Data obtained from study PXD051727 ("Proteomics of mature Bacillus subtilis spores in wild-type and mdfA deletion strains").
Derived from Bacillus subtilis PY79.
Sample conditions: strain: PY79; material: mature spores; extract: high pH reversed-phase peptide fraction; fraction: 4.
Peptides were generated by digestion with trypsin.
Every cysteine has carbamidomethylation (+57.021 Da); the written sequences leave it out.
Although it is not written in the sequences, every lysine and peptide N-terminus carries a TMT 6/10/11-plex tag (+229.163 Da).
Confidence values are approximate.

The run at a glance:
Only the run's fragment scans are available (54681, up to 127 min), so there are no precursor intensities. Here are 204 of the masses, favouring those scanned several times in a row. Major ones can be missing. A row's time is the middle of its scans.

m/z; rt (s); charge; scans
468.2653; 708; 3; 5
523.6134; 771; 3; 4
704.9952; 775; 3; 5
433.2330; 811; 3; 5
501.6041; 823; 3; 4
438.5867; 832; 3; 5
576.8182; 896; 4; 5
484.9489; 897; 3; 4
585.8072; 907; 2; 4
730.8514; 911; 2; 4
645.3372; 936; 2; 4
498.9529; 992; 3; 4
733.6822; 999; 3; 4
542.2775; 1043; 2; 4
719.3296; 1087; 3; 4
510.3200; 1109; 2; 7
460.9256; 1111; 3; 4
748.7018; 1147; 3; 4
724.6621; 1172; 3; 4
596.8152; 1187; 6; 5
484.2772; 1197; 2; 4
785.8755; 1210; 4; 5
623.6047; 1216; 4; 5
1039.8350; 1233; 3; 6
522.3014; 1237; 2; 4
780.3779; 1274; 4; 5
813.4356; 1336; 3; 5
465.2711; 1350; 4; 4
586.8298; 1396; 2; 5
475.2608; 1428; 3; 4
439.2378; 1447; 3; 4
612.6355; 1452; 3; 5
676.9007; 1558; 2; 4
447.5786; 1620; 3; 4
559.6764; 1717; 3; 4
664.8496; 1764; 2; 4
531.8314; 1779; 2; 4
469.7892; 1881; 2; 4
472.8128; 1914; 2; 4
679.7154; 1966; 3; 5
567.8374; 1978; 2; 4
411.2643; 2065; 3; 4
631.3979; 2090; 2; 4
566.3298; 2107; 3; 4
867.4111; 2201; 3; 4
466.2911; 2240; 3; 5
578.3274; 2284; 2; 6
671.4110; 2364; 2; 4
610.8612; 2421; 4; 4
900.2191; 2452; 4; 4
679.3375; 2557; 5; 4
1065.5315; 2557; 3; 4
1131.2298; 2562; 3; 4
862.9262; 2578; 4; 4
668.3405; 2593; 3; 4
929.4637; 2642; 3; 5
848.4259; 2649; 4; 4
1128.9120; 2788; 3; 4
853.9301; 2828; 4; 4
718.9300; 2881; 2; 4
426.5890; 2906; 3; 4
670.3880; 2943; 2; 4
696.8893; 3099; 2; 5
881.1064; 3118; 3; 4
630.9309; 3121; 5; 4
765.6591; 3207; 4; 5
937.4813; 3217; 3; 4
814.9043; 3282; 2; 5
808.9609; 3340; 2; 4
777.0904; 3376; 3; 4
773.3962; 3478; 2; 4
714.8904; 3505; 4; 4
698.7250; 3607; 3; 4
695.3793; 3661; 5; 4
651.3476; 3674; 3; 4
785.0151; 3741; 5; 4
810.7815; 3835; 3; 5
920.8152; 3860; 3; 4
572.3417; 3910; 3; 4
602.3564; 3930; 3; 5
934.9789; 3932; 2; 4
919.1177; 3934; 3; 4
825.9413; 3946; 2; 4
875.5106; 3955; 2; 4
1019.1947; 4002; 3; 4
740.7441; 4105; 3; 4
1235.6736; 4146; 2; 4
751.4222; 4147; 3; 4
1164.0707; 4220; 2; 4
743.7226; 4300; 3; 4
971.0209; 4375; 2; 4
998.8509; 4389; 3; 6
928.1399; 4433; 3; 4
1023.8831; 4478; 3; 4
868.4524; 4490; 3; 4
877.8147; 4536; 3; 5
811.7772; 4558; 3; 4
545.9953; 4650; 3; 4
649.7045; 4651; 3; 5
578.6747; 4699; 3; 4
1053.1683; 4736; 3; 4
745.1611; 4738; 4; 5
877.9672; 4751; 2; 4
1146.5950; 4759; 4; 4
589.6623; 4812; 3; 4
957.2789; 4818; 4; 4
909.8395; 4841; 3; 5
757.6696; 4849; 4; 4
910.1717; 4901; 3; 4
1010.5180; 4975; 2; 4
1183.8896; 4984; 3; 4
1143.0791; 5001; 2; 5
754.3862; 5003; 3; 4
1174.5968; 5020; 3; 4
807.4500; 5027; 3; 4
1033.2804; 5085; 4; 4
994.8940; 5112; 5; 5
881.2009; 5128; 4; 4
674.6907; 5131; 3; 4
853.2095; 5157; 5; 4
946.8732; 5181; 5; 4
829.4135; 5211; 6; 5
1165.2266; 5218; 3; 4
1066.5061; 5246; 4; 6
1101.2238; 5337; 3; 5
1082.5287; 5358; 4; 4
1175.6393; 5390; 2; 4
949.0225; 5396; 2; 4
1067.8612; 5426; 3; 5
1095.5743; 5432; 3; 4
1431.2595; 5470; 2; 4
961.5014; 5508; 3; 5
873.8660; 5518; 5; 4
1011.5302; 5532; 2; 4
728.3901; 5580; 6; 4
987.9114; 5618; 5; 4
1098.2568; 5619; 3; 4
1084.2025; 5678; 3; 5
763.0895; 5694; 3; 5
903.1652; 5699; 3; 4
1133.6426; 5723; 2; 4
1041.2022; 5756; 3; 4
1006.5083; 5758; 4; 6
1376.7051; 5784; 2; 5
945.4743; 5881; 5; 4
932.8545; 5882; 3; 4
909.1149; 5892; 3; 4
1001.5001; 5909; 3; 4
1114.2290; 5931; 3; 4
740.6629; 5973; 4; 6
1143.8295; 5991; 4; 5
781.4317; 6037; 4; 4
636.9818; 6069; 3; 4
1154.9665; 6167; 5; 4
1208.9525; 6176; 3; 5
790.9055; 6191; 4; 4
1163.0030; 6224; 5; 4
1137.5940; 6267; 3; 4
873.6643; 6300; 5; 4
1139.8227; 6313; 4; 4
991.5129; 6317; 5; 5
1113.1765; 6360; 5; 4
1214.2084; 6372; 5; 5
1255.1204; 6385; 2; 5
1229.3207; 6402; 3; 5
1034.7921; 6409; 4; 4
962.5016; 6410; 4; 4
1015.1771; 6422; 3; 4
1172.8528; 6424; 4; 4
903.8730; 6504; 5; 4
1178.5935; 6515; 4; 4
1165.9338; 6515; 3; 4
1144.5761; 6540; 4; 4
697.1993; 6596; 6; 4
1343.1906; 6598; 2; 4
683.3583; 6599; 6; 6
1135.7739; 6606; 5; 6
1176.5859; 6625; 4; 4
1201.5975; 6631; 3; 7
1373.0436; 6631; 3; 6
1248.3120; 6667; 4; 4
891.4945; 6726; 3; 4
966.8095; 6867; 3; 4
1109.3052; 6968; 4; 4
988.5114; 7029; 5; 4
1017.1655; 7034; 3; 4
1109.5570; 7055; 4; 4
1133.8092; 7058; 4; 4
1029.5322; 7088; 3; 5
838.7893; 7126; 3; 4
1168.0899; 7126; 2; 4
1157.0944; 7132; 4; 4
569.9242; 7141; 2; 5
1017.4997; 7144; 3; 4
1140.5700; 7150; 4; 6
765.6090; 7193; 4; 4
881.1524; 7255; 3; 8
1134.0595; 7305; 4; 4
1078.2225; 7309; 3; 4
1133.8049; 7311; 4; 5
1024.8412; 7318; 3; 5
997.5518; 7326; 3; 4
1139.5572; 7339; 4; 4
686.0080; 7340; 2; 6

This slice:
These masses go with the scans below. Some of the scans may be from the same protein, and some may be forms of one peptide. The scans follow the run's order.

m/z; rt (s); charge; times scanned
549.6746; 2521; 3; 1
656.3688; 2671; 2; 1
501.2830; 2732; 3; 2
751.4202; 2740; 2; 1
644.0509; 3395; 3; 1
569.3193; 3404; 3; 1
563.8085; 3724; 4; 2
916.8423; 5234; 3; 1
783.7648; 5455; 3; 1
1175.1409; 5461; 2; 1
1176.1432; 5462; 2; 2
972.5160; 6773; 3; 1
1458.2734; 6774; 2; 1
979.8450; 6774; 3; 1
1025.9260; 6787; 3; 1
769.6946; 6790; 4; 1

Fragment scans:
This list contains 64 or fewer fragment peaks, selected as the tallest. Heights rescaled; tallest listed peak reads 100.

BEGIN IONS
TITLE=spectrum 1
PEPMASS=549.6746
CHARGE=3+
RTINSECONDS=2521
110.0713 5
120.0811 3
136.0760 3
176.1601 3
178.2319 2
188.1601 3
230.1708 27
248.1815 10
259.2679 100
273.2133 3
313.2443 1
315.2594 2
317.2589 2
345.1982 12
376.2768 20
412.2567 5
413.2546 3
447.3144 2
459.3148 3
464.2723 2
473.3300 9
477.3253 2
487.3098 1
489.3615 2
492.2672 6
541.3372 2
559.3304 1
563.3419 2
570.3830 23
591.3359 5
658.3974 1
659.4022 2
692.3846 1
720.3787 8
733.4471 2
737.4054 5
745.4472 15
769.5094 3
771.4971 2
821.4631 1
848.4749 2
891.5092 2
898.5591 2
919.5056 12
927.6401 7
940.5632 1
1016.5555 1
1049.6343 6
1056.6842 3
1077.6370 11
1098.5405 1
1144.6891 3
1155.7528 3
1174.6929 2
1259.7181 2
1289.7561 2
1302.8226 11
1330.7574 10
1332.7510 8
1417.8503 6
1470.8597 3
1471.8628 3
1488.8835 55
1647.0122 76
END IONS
Best match: N(deam)FVEKPPK
Confidence in the match: almost certain, 99%
Assigned peaks: 1647.0122 [precursor] | 230.1708 [whole tag] | 570.3830 [y3] | 376.2768 [y1] | 345.1982 [b1] | 1077.6370 [b5] | 1302.8226 [y7] | 473.3300 [y2] | 720.3787 [b4] | 927.6401 [y4] | 492.2672 [b2] | 591.3359 [b3] | 1155.7528 [y6] | 1056.6842 [y5] | 120.0811 [imm. F] | 563.3419 [a3] | 733.4471 [internal FVEK] | 464.2723 [a2] | 1174.6929 [b6] | 692.3846 [a4]

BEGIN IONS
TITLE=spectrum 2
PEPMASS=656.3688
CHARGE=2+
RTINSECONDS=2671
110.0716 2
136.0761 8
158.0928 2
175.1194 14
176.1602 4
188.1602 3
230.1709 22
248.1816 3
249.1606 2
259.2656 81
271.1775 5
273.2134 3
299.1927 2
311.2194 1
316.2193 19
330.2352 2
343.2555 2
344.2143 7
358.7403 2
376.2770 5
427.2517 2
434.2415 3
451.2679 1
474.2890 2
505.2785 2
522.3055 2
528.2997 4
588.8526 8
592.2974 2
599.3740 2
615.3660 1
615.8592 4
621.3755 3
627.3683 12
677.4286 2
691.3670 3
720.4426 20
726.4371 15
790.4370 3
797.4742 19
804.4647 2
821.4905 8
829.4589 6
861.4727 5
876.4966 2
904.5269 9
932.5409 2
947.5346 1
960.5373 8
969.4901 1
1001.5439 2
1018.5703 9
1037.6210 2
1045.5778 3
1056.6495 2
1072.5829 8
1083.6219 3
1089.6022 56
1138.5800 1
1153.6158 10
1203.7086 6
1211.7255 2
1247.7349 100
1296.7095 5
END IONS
Best match: NM(ox)TVVAYIR
Confidence in the match: almost certain, 99%
Assigned peaks: 230.1709 [whole tag] | 720.4426 [y6] | 316.2193 [a1] | 797.4742 [b6-64] | 726.4371 [b5-64] | 175.1194 [y1] | 627.3683 [b4-64] | 904.5269 [y8-64] | 136.0761 [imm. Y] | 821.4905 [y7] | 960.5373 [b7-64] | 344.2143 [b1] | 861.4727 [b6] | 271.1775 [y2-17] | 528.2997 [b3-64] | 691.3670 [b4] | 790.4370 [b5] | 621.3755 [y5] | 434.2415 [y3-17] | 158.0928 [y1-17] | 522.3055 [y4] | 427.2517 [b2-64] | 804.4647 [y7-17] | 592.2974 [b3] | 505.2785 [y4-17] | 451.2679 [y3]

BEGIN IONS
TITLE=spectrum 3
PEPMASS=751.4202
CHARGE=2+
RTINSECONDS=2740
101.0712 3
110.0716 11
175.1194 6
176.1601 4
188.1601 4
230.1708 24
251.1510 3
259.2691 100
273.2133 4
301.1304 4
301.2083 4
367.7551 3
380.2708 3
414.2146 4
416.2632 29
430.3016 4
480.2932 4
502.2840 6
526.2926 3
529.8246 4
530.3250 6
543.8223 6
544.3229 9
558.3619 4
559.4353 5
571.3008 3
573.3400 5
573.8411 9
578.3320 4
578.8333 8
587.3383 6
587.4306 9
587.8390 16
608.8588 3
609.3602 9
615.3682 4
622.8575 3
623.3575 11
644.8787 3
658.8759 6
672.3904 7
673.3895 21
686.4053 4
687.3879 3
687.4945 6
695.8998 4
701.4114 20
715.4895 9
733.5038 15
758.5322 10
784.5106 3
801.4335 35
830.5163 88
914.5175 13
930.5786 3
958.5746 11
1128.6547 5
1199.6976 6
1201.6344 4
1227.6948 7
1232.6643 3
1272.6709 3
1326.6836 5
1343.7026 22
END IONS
Best match: ASNLADIHYIR
Confidence in the match: almost certain, 99%
Assigned peaks: 801.4335 [b6] | 230.1708 [whole tag] | 701.4114 [y5] | 914.5175 [b7] | 110.0716 [imm. H] | 502.2840 [b3] | 175.1194 [y1] | 615.3682 [b4] | 301.2083 [b1] | 1201.6344 [y10] | 686.4053 [b5] | 273.2133 [a1] | 526.2926 [b8^2+] | 571.3008 [y4-17]

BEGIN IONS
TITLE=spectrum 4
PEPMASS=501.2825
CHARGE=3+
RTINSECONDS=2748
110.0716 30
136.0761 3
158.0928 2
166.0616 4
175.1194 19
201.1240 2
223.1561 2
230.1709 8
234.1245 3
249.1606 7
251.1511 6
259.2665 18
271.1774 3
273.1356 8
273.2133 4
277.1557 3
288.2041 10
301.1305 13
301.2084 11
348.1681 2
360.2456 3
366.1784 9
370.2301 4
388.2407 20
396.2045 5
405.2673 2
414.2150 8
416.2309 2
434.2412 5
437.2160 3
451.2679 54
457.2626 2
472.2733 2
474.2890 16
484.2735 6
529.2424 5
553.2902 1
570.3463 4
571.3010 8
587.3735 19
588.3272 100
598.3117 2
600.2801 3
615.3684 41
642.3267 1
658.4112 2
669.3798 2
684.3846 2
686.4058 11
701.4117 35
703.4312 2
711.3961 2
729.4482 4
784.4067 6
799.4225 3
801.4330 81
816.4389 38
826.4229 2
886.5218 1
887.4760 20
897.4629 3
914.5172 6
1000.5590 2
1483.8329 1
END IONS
The same neutral mass as scan 3, at another charge and at about the same time. The peaks in common include that scan's b1, b4, b5, b6, b7, y1 and y5.
Best match: ASNLADIHYIR
Confidence in the match: almost certain, 99%
Assigned peaks: 588.3272 [y4] | 801.4330 [b6] | 451.2679 [y3] | 615.3684 [b4] | 816.4389 [y6] | 701.4117 [y5] | 110.0716 [imm. H] | 388.2407 [b2] | 887.4760 [y7] | 175.1194 [y1] | 587.3735 [a4] | 474.2890 [a3] | 301.1305 [internal HY] | 301.2084 [b1] | 686.4058 [b5] | 288.2041 [y2] | 366.1784 [internal DIH] | 273.1356 [internal HY-28] | 571.3010 [y4-17] | 230.1709 [whole tag] | 414.2150 [internal IHY] | 249.1606 [internal YI-28] | 251.1511 [internal IH] | 484.2735 [b3-18] | 914.5172 [b7] | 784.4067 [b6-17] | 434.2412 [y3-17] | 529.2424 [internal DIHY] | 370.2301 [b2-18] | 273.2133 [a1] | 277.1557 [internal YI] | 360.2456 [a2] | 271.1774 [y2-17] | 437.2160 [internal ADIH] | 136.0761 [imm. Y] | 223.1561 [internal IH-28] | 669.3798 [b5-17] | 158.0928 [y1-17] | 1000.5590 [y8] | 684.3846 [y5-17] | 658.4112 [a5] | 886.5218 [a7]

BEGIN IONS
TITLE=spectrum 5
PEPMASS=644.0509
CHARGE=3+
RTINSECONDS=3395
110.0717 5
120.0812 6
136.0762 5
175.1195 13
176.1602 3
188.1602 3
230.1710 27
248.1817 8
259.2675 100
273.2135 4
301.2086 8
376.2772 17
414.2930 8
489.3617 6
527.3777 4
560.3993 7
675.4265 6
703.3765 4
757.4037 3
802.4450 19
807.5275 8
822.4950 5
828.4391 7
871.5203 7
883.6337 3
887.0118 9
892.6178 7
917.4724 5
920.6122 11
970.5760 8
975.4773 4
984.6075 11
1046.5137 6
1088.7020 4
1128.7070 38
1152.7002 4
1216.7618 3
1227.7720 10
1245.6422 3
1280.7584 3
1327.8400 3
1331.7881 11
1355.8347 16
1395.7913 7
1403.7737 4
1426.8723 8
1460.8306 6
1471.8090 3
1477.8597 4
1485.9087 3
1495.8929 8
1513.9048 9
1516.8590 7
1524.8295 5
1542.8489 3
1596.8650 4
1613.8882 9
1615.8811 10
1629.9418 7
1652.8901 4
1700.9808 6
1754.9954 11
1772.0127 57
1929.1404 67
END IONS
Best match: AIIKEDVQASLER
Confidence in the match: almost certain, 99%
Assigned peaks: 1128.7070 [b6] | 230.1710 [whole tag] | 802.4450 [y7] | 1355.8347 [b8] | 175.1195 [y1] | 1227.7720 [b7] | 1513.9048 [b10] | 301.2086 [b1] | 1426.8723 [b9] | 1495.8929 [b10-18] | 414.2930 [b2] | 1629.9418 [y12] | 1516.8590 [y11] | 1046.5137 [y9] | 917.4724 [y8] | 1403.7737 [y10] | 273.2135 [a1] | 527.3777 [b3] | 703.3765 [y6] | 1485.9087 [a10] | 1327.8400 [a8]

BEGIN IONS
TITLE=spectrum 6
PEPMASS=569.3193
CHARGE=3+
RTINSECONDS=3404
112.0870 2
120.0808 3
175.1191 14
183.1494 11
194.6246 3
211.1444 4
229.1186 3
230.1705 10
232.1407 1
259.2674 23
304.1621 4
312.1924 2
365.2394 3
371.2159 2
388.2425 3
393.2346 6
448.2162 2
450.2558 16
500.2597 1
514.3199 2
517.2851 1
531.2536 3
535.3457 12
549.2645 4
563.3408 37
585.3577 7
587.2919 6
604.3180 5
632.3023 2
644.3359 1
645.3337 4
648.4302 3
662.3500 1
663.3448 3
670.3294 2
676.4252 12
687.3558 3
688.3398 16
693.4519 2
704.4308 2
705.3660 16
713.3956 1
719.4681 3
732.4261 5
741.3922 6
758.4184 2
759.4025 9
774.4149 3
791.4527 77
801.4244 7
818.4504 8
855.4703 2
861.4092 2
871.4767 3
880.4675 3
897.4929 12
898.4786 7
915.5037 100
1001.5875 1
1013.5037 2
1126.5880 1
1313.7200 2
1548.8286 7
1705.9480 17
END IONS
Best match: YGIIDPLTSEGRR
Confidence in the match: almost certain, 99%
Assigned peaks: 915.5037 [y8] | 791.4527 [b5] | 563.3408 [b3] | 1705.9480 [precursor] | 688.3398 [y6-17] | 705.3660 [y6] | 450.2558 [b2] | 175.1191 [y1] | 897.4929 [y8-18] | 676.4252 [b4] | 535.3457 [a3] | 183.1494 [internal PL-28] | 230.1705 [whole tag] | 818.4504 [y7] | 801.4244 [y7-17] | 898.4786 [y8-17] | 393.2346 [b1] | 587.2919 [y5-17] | 604.3180 [y5] | 211.1444 [internal PL] | 388.2425 [y3] | 687.3558 [y6-18] | 229.1186 [internal ID] | 365.2394 [a1] | 194.6246 [y3^2+] | 648.4302 [a4] | 371.2159 [y3-17] | 1013.5037 [y9-17] | 312.1924 [internal PLT] | 1313.7200 [y12] | 112.0870 [imm. R-17] | 1126.5880 [y10-17] | 500.2597 [y4-17] | 517.2851 [y4] | 1001.5875 [b7]

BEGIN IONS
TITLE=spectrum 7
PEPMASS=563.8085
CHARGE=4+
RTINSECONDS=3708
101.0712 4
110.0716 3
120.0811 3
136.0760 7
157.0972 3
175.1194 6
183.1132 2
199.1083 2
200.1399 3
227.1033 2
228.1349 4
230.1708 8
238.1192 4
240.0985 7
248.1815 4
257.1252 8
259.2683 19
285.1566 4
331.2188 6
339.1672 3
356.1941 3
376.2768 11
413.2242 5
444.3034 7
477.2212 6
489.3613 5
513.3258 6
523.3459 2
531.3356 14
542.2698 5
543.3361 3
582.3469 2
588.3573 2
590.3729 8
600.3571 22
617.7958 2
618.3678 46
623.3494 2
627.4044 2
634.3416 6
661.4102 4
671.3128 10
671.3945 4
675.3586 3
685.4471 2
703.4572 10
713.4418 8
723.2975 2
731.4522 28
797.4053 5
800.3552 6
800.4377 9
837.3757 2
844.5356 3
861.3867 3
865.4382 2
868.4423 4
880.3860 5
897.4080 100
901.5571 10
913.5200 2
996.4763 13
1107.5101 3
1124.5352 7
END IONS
Best match: TLSSIIGVQQVPEEETHR
Confidence in the match: almost certain, 99%
Assigned peaks: 897.4080 [y7] | 618.3678 [b4] | 731.4522 [b5] | 600.3571 [b4-18] | 531.3356 [b3] | 996.4763 [y8] | 703.4572 [a5] | 901.5571 [b7] | 671.3128 [y5] | 713.4418 [b5-18] | 230.1708 [whole tag] | 590.3729 [a4] | 257.1252 [internal QQ] | 444.3034 [b2] | 1124.5352 [y9] | 175.1194 [y1] | 800.3552 [y6] | 513.3258 [b3-18] | 331.2188 [b1] | 880.3860 [y7-17] | 542.2698 [y4] | 413.2242 [y3] | 285.1566 [internal GVQ] | 101.0712 [imm. Q] | 228.1349 [internal VQ] | 1107.5101 [y9-17] | 844.5356 [b6] | 356.1941 [internal VQQ] | 110.0716 [imm. H] | 200.1399 [internal VQ-28] | 157.0972 [internal GV] | 227.1033 [internal PE] | 617.7958 [y10-18^2+] | 199.1083 [internal PE-28] | 723.2975 [internal PEEETH]

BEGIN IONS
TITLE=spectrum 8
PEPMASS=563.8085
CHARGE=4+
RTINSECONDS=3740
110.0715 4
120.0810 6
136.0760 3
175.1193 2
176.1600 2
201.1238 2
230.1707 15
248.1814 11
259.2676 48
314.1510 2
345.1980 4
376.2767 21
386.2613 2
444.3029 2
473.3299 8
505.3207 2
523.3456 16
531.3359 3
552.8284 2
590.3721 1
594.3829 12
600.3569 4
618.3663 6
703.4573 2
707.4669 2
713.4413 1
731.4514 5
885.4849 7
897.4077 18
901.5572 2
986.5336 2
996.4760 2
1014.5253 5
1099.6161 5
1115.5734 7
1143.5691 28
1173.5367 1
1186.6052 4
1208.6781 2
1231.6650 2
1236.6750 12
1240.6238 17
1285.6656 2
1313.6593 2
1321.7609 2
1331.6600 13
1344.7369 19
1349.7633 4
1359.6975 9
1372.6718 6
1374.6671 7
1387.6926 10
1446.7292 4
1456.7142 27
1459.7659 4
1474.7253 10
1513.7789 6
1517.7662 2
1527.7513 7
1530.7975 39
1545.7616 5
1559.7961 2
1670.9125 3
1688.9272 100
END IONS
Same precursor as scan 7. Shared peaks include that scan's b2, b3, b4, b5, b7, y1, y7 and y8.
Best match: TLSSIIGVQQVPEEETHR
Confidence in the match: highly likely, 90%
Assigned peaks: 897.4077 [y7] | 230.1707 [whole tag] | 618.3663 [b4] | 731.4514 [b5] | 600.3569 [b4-18] | 110.0715 [imm. H] | 531.3359 [b3] | 996.4760 [y8] | 175.1193 [y1] | 901.5572 [b7] | 444.3029 [b2] | 703.4573 [a5] | 590.3721 [a4] | 713.4413 [b5-18]

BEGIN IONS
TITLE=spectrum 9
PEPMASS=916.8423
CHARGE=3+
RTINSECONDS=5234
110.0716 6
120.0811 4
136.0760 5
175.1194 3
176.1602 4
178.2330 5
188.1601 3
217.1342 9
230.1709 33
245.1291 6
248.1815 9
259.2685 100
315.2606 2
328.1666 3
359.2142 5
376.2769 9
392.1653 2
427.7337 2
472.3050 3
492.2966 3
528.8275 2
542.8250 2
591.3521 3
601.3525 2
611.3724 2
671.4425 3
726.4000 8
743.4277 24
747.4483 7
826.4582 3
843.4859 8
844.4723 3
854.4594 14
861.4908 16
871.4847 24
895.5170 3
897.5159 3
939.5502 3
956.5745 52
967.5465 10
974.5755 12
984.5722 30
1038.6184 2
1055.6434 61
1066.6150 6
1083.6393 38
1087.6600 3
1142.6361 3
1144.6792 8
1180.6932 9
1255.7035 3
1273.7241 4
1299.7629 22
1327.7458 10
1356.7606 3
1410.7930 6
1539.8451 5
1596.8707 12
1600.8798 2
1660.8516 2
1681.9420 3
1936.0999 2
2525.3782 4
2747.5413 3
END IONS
Best match: ELRDQLVPFM(ox)EGLLNKEEI selected as M+1
Confidence in the match: almost certain, 99%
Assigned peaks: 1055.6434 [a7] | 956.5745 [a6] | 1083.6393 [b7] | 230.1709 [whole tag] | 984.5722 [b6] | 743.4277 [b4] | 871.4847 [b5] | 861.4908 [y5] | 854.4594 [b5-17] | 1596.8707 [b12-64] | 974.5755 [y6] | 967.5465 [b6-17] | 217.1342 [internal PF-28] | 1180.6932 [b8] | 843.4859 [y5-18] | 726.4000 [b4-17] | 1144.6792 [y8] | 747.4483 [y4] | 1410.7930 [b10-64] | 1066.6150 [b7-17] | 245.1291 [internal PF] | 1539.8451 [b11-64] | 359.2142 [b1] | 120.0811 [imm. F] | 1273.7241 [y9] | 844.4723 [y5-17] | 1356.7606 [y10-64] | 1087.6600 [y7] | 1255.7035 [y9-18] | 392.1653 [internal PFM(ox)] | 1600.8798 [y12-64] | 1660.8516 [b12] | 611.3724 [b3-17] | 601.3525 [internal NKE] | 427.7337 [b5-17^2+]

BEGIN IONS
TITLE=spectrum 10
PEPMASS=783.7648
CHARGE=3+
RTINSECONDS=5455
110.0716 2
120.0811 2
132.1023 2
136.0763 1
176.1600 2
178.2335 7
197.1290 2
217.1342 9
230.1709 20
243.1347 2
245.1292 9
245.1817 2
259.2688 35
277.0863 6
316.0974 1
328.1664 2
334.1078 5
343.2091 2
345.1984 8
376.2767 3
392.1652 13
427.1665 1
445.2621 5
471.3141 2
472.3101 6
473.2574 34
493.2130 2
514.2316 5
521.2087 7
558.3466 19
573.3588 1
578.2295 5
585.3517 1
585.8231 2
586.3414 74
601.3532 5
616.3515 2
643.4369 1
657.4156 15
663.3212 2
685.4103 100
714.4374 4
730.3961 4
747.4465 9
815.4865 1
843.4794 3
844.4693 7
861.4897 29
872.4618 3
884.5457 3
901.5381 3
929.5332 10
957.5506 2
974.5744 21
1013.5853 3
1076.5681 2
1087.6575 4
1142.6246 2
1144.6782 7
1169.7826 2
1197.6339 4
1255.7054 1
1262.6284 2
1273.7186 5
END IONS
Best match: DQLVPFM(ox)EGLLNKEEI
Confidence in the match: almost certain, 99%
Assigned peaks: 685.4103 [b4] | 586.3414 [b3] | 473.2574 [b2] | 861.4897 [y5] | 974.5744 [y6] | 230.1709 [whole tag] | 558.3466 [a3] | 657.4156 [a4] | 392.1652 [internal PFM(ox)] | 929.5332 [b6] | 245.1292 [internal PF] | 747.4465 [y4] | 217.1342 [internal PF-28] | 345.1984 [b1] | 1144.6782 [y8] | 521.2087 [internal PFM(ox)E] | 844.4693 [y5-17] | 277.0863 [internal M(ox)E] | 472.3101 [internal NK] | 445.2621 [a2] | 1273.7186 [y9] | 578.2295 [internal PFM(ox)EG] | 334.1078 [internal M(ox)EG] | 601.3532 [internal NKE] | 1087.6575 [y7] | 714.4374 [internal LNKE] | 730.3961 [internal NKEE] | 843.4794 [y5-18] | 901.5381 [a6] | 120.0811 [imm. F] | 957.5506 [y6-17] | 616.3515 [internal KEE] | 243.1347 [y2-18] | 1262.6284 [b9] | 197.1290 [internal VP] | 1076.5681 [b7] | 132.1023 [y1] | 1255.7054 [y9-18] | 316.0974 [internal M(ox)EG-18]

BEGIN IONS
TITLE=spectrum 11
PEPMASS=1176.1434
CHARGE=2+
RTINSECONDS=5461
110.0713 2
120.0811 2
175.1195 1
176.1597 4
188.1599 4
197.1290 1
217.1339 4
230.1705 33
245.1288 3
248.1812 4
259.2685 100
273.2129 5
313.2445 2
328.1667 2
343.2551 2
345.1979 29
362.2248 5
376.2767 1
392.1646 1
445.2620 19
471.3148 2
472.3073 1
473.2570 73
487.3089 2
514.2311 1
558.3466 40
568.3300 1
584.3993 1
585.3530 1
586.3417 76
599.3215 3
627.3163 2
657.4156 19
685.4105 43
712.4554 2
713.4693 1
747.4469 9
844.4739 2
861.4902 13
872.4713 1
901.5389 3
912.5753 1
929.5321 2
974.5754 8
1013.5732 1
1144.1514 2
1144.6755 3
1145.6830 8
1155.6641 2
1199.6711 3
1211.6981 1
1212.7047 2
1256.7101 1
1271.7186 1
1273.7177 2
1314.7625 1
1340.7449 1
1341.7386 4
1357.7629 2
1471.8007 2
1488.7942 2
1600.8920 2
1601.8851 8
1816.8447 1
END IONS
Best match: DQLVPFM(ox)EGLLNKEEI selected as M+2
Confidence in the match: almost certain, 99%
Assigned peaks: 586.3417 [b3] | 473.2570 [b2] | 685.4105 [b4] | 558.3466 [a3] | 230.1705 [whole tag] | 345.1979 [b1] | 445.2620 [a2] | 657.4156 [a4] | 861.4902 [y5] | 747.4469 [y4] | 1601.8851 [y12-64 M+1] | 974.5754 [y6] | 1145.6830 [y8 M+1] | 217.1339 [internal PF-28] | 901.5389 [a6] | 1144.6755 [y8] | 245.1288 [internal PF] | 487.3089 [internal KE] | 1273.7177 [y9] | 120.0811 [imm. F] | 929.5321 [b6] | 1488.7942 [b11] | 1600.8920 [y12-64] | 197.1290 [internal VP] | 472.3073 [internal NK] | 568.3300 [b3-18] | 392.1646 [internal PFM(ox)]

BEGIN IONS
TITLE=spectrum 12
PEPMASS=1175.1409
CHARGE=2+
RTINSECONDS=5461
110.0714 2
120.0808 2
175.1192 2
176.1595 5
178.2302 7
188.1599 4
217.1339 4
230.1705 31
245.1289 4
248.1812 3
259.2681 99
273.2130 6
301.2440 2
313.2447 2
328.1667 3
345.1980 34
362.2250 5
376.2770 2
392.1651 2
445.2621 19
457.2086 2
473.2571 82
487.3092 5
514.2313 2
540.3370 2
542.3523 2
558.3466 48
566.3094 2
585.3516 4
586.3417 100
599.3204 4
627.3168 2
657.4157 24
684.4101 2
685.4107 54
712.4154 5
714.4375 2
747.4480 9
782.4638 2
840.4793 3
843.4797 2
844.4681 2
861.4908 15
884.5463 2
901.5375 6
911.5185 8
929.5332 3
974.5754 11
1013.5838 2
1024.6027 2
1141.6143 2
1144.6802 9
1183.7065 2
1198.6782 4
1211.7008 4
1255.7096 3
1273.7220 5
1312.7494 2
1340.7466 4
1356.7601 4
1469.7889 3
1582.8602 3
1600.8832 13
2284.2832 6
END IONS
The same neutral mass as scan 10, in a different charge state and at about the same time. Shared peaks include that scan's b3, b4, b6, y4, y5, y6, y8 and y9.
Best match: DQLVPFM(ox)EGLLNKEEI
Confidence in the match: almost certain, 99%
Assigned peaks: 586.3417 [b3] | 473.2571 [b2] | 685.4107 [b4] | 558.3466 [a3] | 345.1980 [b1] | 230.1705 [whole tag] | 657.4157 [a4] | 445.2621 [a2] | 861.4908 [y5] | 1600.8832 [y12-64] | 974.5754 [y6] | 1144.6802 [y8] | 747.4480 [y4] | 911.5185 [b6-18] | 901.5375 [a6] | 487.3092 [internal KE] | 1273.7220 [y9] | 217.1339 [internal PF-28] | 1356.7601 [y10-64] | 245.1289 [internal PF] | 929.5332 [b6] | 1255.7096 [y9-18] | 782.4638 [b5] | 844.4681 [y5-17] | 843.4797 [y5-18] | 120.0808 [imm. F] | 1141.6143 [b8-64] | 392.1651 [internal PFM(ox)] | 714.4375 [internal LNKE]

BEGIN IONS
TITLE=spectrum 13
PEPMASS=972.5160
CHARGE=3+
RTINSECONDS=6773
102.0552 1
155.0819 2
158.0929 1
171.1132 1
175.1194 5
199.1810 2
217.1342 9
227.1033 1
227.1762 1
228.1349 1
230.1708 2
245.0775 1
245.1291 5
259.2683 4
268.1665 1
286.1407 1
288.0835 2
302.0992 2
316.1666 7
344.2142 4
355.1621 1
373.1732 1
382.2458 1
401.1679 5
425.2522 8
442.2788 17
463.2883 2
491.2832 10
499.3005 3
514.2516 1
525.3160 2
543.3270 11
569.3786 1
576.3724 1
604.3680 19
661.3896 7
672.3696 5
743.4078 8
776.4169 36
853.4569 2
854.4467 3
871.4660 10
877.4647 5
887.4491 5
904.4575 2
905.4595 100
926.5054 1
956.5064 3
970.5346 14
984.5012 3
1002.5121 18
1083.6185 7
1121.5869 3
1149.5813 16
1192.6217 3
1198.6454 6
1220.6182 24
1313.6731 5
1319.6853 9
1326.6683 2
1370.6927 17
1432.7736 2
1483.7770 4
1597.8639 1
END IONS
Best match: NFIGDEPFAVLLGDDIVQAETPGLR
Confidence in the match: almost certain, 99%
Assigned peaks: 905.4595 [b6] | 776.4169 [b5] | 1220.6182 [b9] | 604.3680 [b3] | 1002.5121 [b7] | 442.2788 [y4] | 1370.6927 [y13] | 1149.5813 [b8] | 970.5346 [y9] | 543.3270 [y5] | 871.4660 [y8] | 491.2832 [b2] | 1319.6853 [b10] | 217.1342 [internal PF-28] | 425.2522 [y4-17] | 743.4078 [y7] | 316.1666 [internal PFA] | 1083.6185 [y10] | 661.3896 [b4] | 1198.6454 [y11] | 175.1194 [y1] | 877.4647 [a6] | 245.1291 [internal PF] | 401.1679 [internal LGDD] | 672.3696 [y6] | 1313.6731 [y12] | 887.4491 [b6-18] | 1483.7770 [y14] | 344.2142 [b1] | 1121.5869 [a8] | 1192.6217 [a9] | 984.5012 [b7-18] | 854.4467 [y8-17] | 288.0835 [internal GDD] | 302.0992 [internal GDE] | 155.0819 [internal PG] | 1432.7736 [b11] | 199.1810 [internal LL-28] | 463.2883 [a2] | 230.1708 [whole tag] | 853.4569 [y8-18] | 525.3160 [y5-18] | 268.1665 [internal PGL] | 102.0552 [imm. E] | 227.1033 [internal EP] | 576.3724 [a3] | 227.1762 [internal LL] | 245.0775 [internal DE] | 171.1132 [internal IG] | 228.1349 [internal VQ] | 286.1407 [internal IGD] | 158.0929 [y1-17]

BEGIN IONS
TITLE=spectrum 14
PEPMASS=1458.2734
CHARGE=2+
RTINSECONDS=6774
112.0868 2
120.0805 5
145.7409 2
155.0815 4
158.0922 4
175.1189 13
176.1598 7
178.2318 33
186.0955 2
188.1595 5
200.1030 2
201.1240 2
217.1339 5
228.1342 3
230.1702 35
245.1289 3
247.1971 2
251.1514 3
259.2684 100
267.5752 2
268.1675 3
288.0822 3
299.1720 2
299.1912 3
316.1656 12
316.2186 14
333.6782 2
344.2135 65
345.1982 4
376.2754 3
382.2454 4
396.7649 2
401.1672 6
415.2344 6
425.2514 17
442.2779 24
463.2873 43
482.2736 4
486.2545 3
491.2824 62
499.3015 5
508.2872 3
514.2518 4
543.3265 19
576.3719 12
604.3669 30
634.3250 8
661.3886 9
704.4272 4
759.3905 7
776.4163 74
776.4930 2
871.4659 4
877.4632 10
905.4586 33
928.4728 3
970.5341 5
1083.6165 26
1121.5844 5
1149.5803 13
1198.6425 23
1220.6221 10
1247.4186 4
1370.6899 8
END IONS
The same neutral mass as scan 13, in a different charge state and at about the same time. Shared peaks include scan 13's y1, y4, y5, y8, y9, y10, y11 and y13.
Best match: NFIGDEPFAVLLGDDIVQAETPGLR
Confidence in the match: almost certain, 99%
Assigned peaks: 776.4163 [b5] | 344.2135 [b1] | 491.2824 [b2] | 463.2873 [a2] | 230.1702 [whole tag] | 905.4586 [b6] | 604.3669 [b3] | 1083.6165 [y10] | 442.2779 [y4] | 1198.6425 [y11] | 543.3265 [y5] | 425.2514 [y4-17] | 316.2186 [a1] | 175.1189 [y1] | 1149.5803 [b8] | 576.3719 [a3] | 316.1656 [internal PFA] | 1220.6221 [b9] | 877.4632 [a6] | 661.3886 [b4] | 1370.6899 [y13] | 759.3905 [b5-17] | 415.2344 [internal PFAV] | 401.1672 [internal LGDD] | 1121.5844 [a8] | 217.1339 [internal PF-28] | 970.5341 [y9] | 120.0805 [imm. F] | 155.0815 [internal PG] | 158.0922 [y1-17] | 871.4659 [y8] | 268.1675 [internal PGL] | 245.1289 [internal PF] | 228.1342 [internal VQ] | 288.0822 [internal GDD] | 299.1720 [internal VQA] | 200.1030 [internal QA] | 112.0868 [imm. R-17]

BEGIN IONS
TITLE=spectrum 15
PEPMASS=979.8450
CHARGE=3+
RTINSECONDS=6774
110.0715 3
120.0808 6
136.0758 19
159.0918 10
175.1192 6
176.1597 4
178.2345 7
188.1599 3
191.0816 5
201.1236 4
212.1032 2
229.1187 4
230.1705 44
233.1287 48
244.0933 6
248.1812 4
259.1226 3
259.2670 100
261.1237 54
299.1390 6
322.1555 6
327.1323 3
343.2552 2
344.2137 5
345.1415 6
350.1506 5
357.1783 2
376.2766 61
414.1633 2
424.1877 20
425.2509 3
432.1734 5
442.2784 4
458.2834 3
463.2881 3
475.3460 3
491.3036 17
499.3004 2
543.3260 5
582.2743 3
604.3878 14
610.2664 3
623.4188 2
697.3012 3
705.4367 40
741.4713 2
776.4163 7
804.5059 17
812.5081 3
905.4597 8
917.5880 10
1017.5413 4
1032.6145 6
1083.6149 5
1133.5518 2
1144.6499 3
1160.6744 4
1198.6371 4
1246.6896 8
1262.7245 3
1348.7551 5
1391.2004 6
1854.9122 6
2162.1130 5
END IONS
Best match: NFIGDEPFAVLLGDDIVQAETPGLR with a sodium ion in place of a proton (+21.982 Da) (unlocalised)
Confidence in the match: about even, 40%
Assigned peaks: 230.1705 [whole tag] | 905.4597 [b6] | 776.4163 [b5] | 1854.9122 [b15] | 175.1192 [y1] | 120.0808 [imm. F] | 1083.6149 [y10] | 2162.1130 [y20] | 543.3260 [y5] | 344.2137 [b1] | 1198.6371 [y11] | 442.2784 [y4] | 463.2881 [a2] | 425.2509 [y4-17]

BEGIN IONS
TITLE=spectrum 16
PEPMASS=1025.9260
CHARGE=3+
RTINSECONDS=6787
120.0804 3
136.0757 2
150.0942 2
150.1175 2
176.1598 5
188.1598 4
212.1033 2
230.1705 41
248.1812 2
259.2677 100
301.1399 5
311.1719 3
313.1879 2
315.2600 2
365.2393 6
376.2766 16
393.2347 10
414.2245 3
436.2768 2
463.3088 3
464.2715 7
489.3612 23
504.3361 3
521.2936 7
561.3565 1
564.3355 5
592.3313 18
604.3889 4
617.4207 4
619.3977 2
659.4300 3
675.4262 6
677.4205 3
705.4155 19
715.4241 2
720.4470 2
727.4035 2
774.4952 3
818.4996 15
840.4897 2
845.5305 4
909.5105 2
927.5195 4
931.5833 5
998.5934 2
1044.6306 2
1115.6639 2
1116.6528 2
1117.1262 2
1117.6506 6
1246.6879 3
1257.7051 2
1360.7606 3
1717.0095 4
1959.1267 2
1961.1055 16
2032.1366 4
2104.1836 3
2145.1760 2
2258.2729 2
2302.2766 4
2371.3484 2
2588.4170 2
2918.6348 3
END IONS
Best match: YAGAIIIADEIKEDAAQAVADLK
Confidence in the match: almost certain, 99%
Assigned peaks: 230.1705 [whole tag] | 489.3612 [y2] | 705.4155 [b5] | 592.3313 [b4] | 1961.1055 [b14] | 376.2766 [y1] | 818.4996 [b6] | 393.2347 [b1] | 521.2936 [b3] | 464.2715 [b2] | 1117.6506 [b9] | 675.4262 [y4] | 365.2393 [a1] | 564.3355 [a4] | 931.5833 [b7] | 604.3889 [y3] | 845.5305 [y6] | 2032.1366 [b15] | 2302.2766 [b18] | 774.4952 [y5] | 677.4205 [a5] | 1246.6879 [b10] | 1044.6306 [y8] | 2258.2729 [y17] | 1959.1267 [y14] | 136.0757 [imm. Y] | 1115.6639 [y9] | 2145.1760 [y16] | 436.2768 [a2] | 313.1879 [internal AGAI] | 2371.3484 [y18] | 715.4241 [internal DEIK]

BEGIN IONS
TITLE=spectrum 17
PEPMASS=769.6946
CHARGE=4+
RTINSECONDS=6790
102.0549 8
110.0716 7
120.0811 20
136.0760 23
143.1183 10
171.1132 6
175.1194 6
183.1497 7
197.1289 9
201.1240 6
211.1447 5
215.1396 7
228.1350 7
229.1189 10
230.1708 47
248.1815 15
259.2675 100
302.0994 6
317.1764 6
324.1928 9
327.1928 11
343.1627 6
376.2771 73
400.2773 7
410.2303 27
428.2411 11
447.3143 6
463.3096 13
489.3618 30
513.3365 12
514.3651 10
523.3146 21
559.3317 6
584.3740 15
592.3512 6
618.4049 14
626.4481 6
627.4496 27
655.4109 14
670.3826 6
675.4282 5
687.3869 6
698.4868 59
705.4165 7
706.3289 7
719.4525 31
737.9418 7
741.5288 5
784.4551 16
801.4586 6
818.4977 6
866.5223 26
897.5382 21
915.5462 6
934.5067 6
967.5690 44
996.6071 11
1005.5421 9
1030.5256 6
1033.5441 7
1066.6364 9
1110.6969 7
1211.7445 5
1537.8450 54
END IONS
Same neutral mass as scan 16, at another charge and at about the same time. Recurring here: that scan's b5, b6, y1, y2 and y4.
Best match: YAGAIIIADEIKEDAAQAVADLK
Confidence in the match: highly likely, 90%
Assigned peaks: 376.2771 [y1] | 230.1708 [whole tag] | 489.3618 [y2] | 136.0760 [imm. Y] | 102.0549 [imm. E] | 705.4165 [b5] | 818.4977 [b6] | 915.5462 [y13^2+] | 675.4282 [y4]

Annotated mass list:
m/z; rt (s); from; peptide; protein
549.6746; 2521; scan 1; N(deam)FVEKPPK; gtaB
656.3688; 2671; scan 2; NM(ox)TVVAYIR; yojF
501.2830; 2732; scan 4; ASNLADIHYIR; gtaB
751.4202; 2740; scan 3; ASNLADIHYIR; gtaB
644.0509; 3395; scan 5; AIIKEDVQASLER; yojF
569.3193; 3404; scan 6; YGIIDPLTSEGRR; gtaB
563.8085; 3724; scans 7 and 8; TLSSIIGVQQVPEEETHR; gtaB
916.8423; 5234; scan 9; ELRDQLVPFM(ox)EGLLNKEEI selected as M+1; gtaB
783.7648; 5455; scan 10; DQLVPFM(ox)EGLLNKEEI; gtaB
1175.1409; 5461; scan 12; DQLVPFM(ox)EGLLNKEEI; gtaB
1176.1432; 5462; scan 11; DQLVPFM(ox)EGLLNKEEI selected as M+2; gtaB
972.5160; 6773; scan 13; NFIGDEPFAVLLGDDIVQAETPGLR; gtaB
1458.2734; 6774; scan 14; NFIGDEPFAVLLGDDIVQAETPGLR; gtaB
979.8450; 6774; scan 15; NFIGDEPFAVLLGDDIVQAETPGLR plus a sodium ion in place of a proton (+21.982 Da), site not determined (only a guess); gtaB, if the peptide is right
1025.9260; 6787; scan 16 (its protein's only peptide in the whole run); YAGAIIIADEIKEDAAQAVADLK; cadA (rests on one peptide)
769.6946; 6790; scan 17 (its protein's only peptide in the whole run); YAGAIIIADEIKEDAAQAVADLK; cadA (rests on one peptide)

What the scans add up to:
- Scans 1, 3, 4, 6, 7, 8, 9, 10, 11, 12, 13 and 14: 7 peptides of UTP--glucose-1-phosphate uridylyltransferase (gtaB, Q05852). These scans cover residues 93-103, 119-143, 152-182, 187-194 and 274-292 of its 292 residues. Scan 15 may belong here too.
- Scans 2 and 5: 2 peptides of Uncharacterized protein YojF (yojF, O31858). These scans cover residues 3-15 and 40-48 of its 116 residues.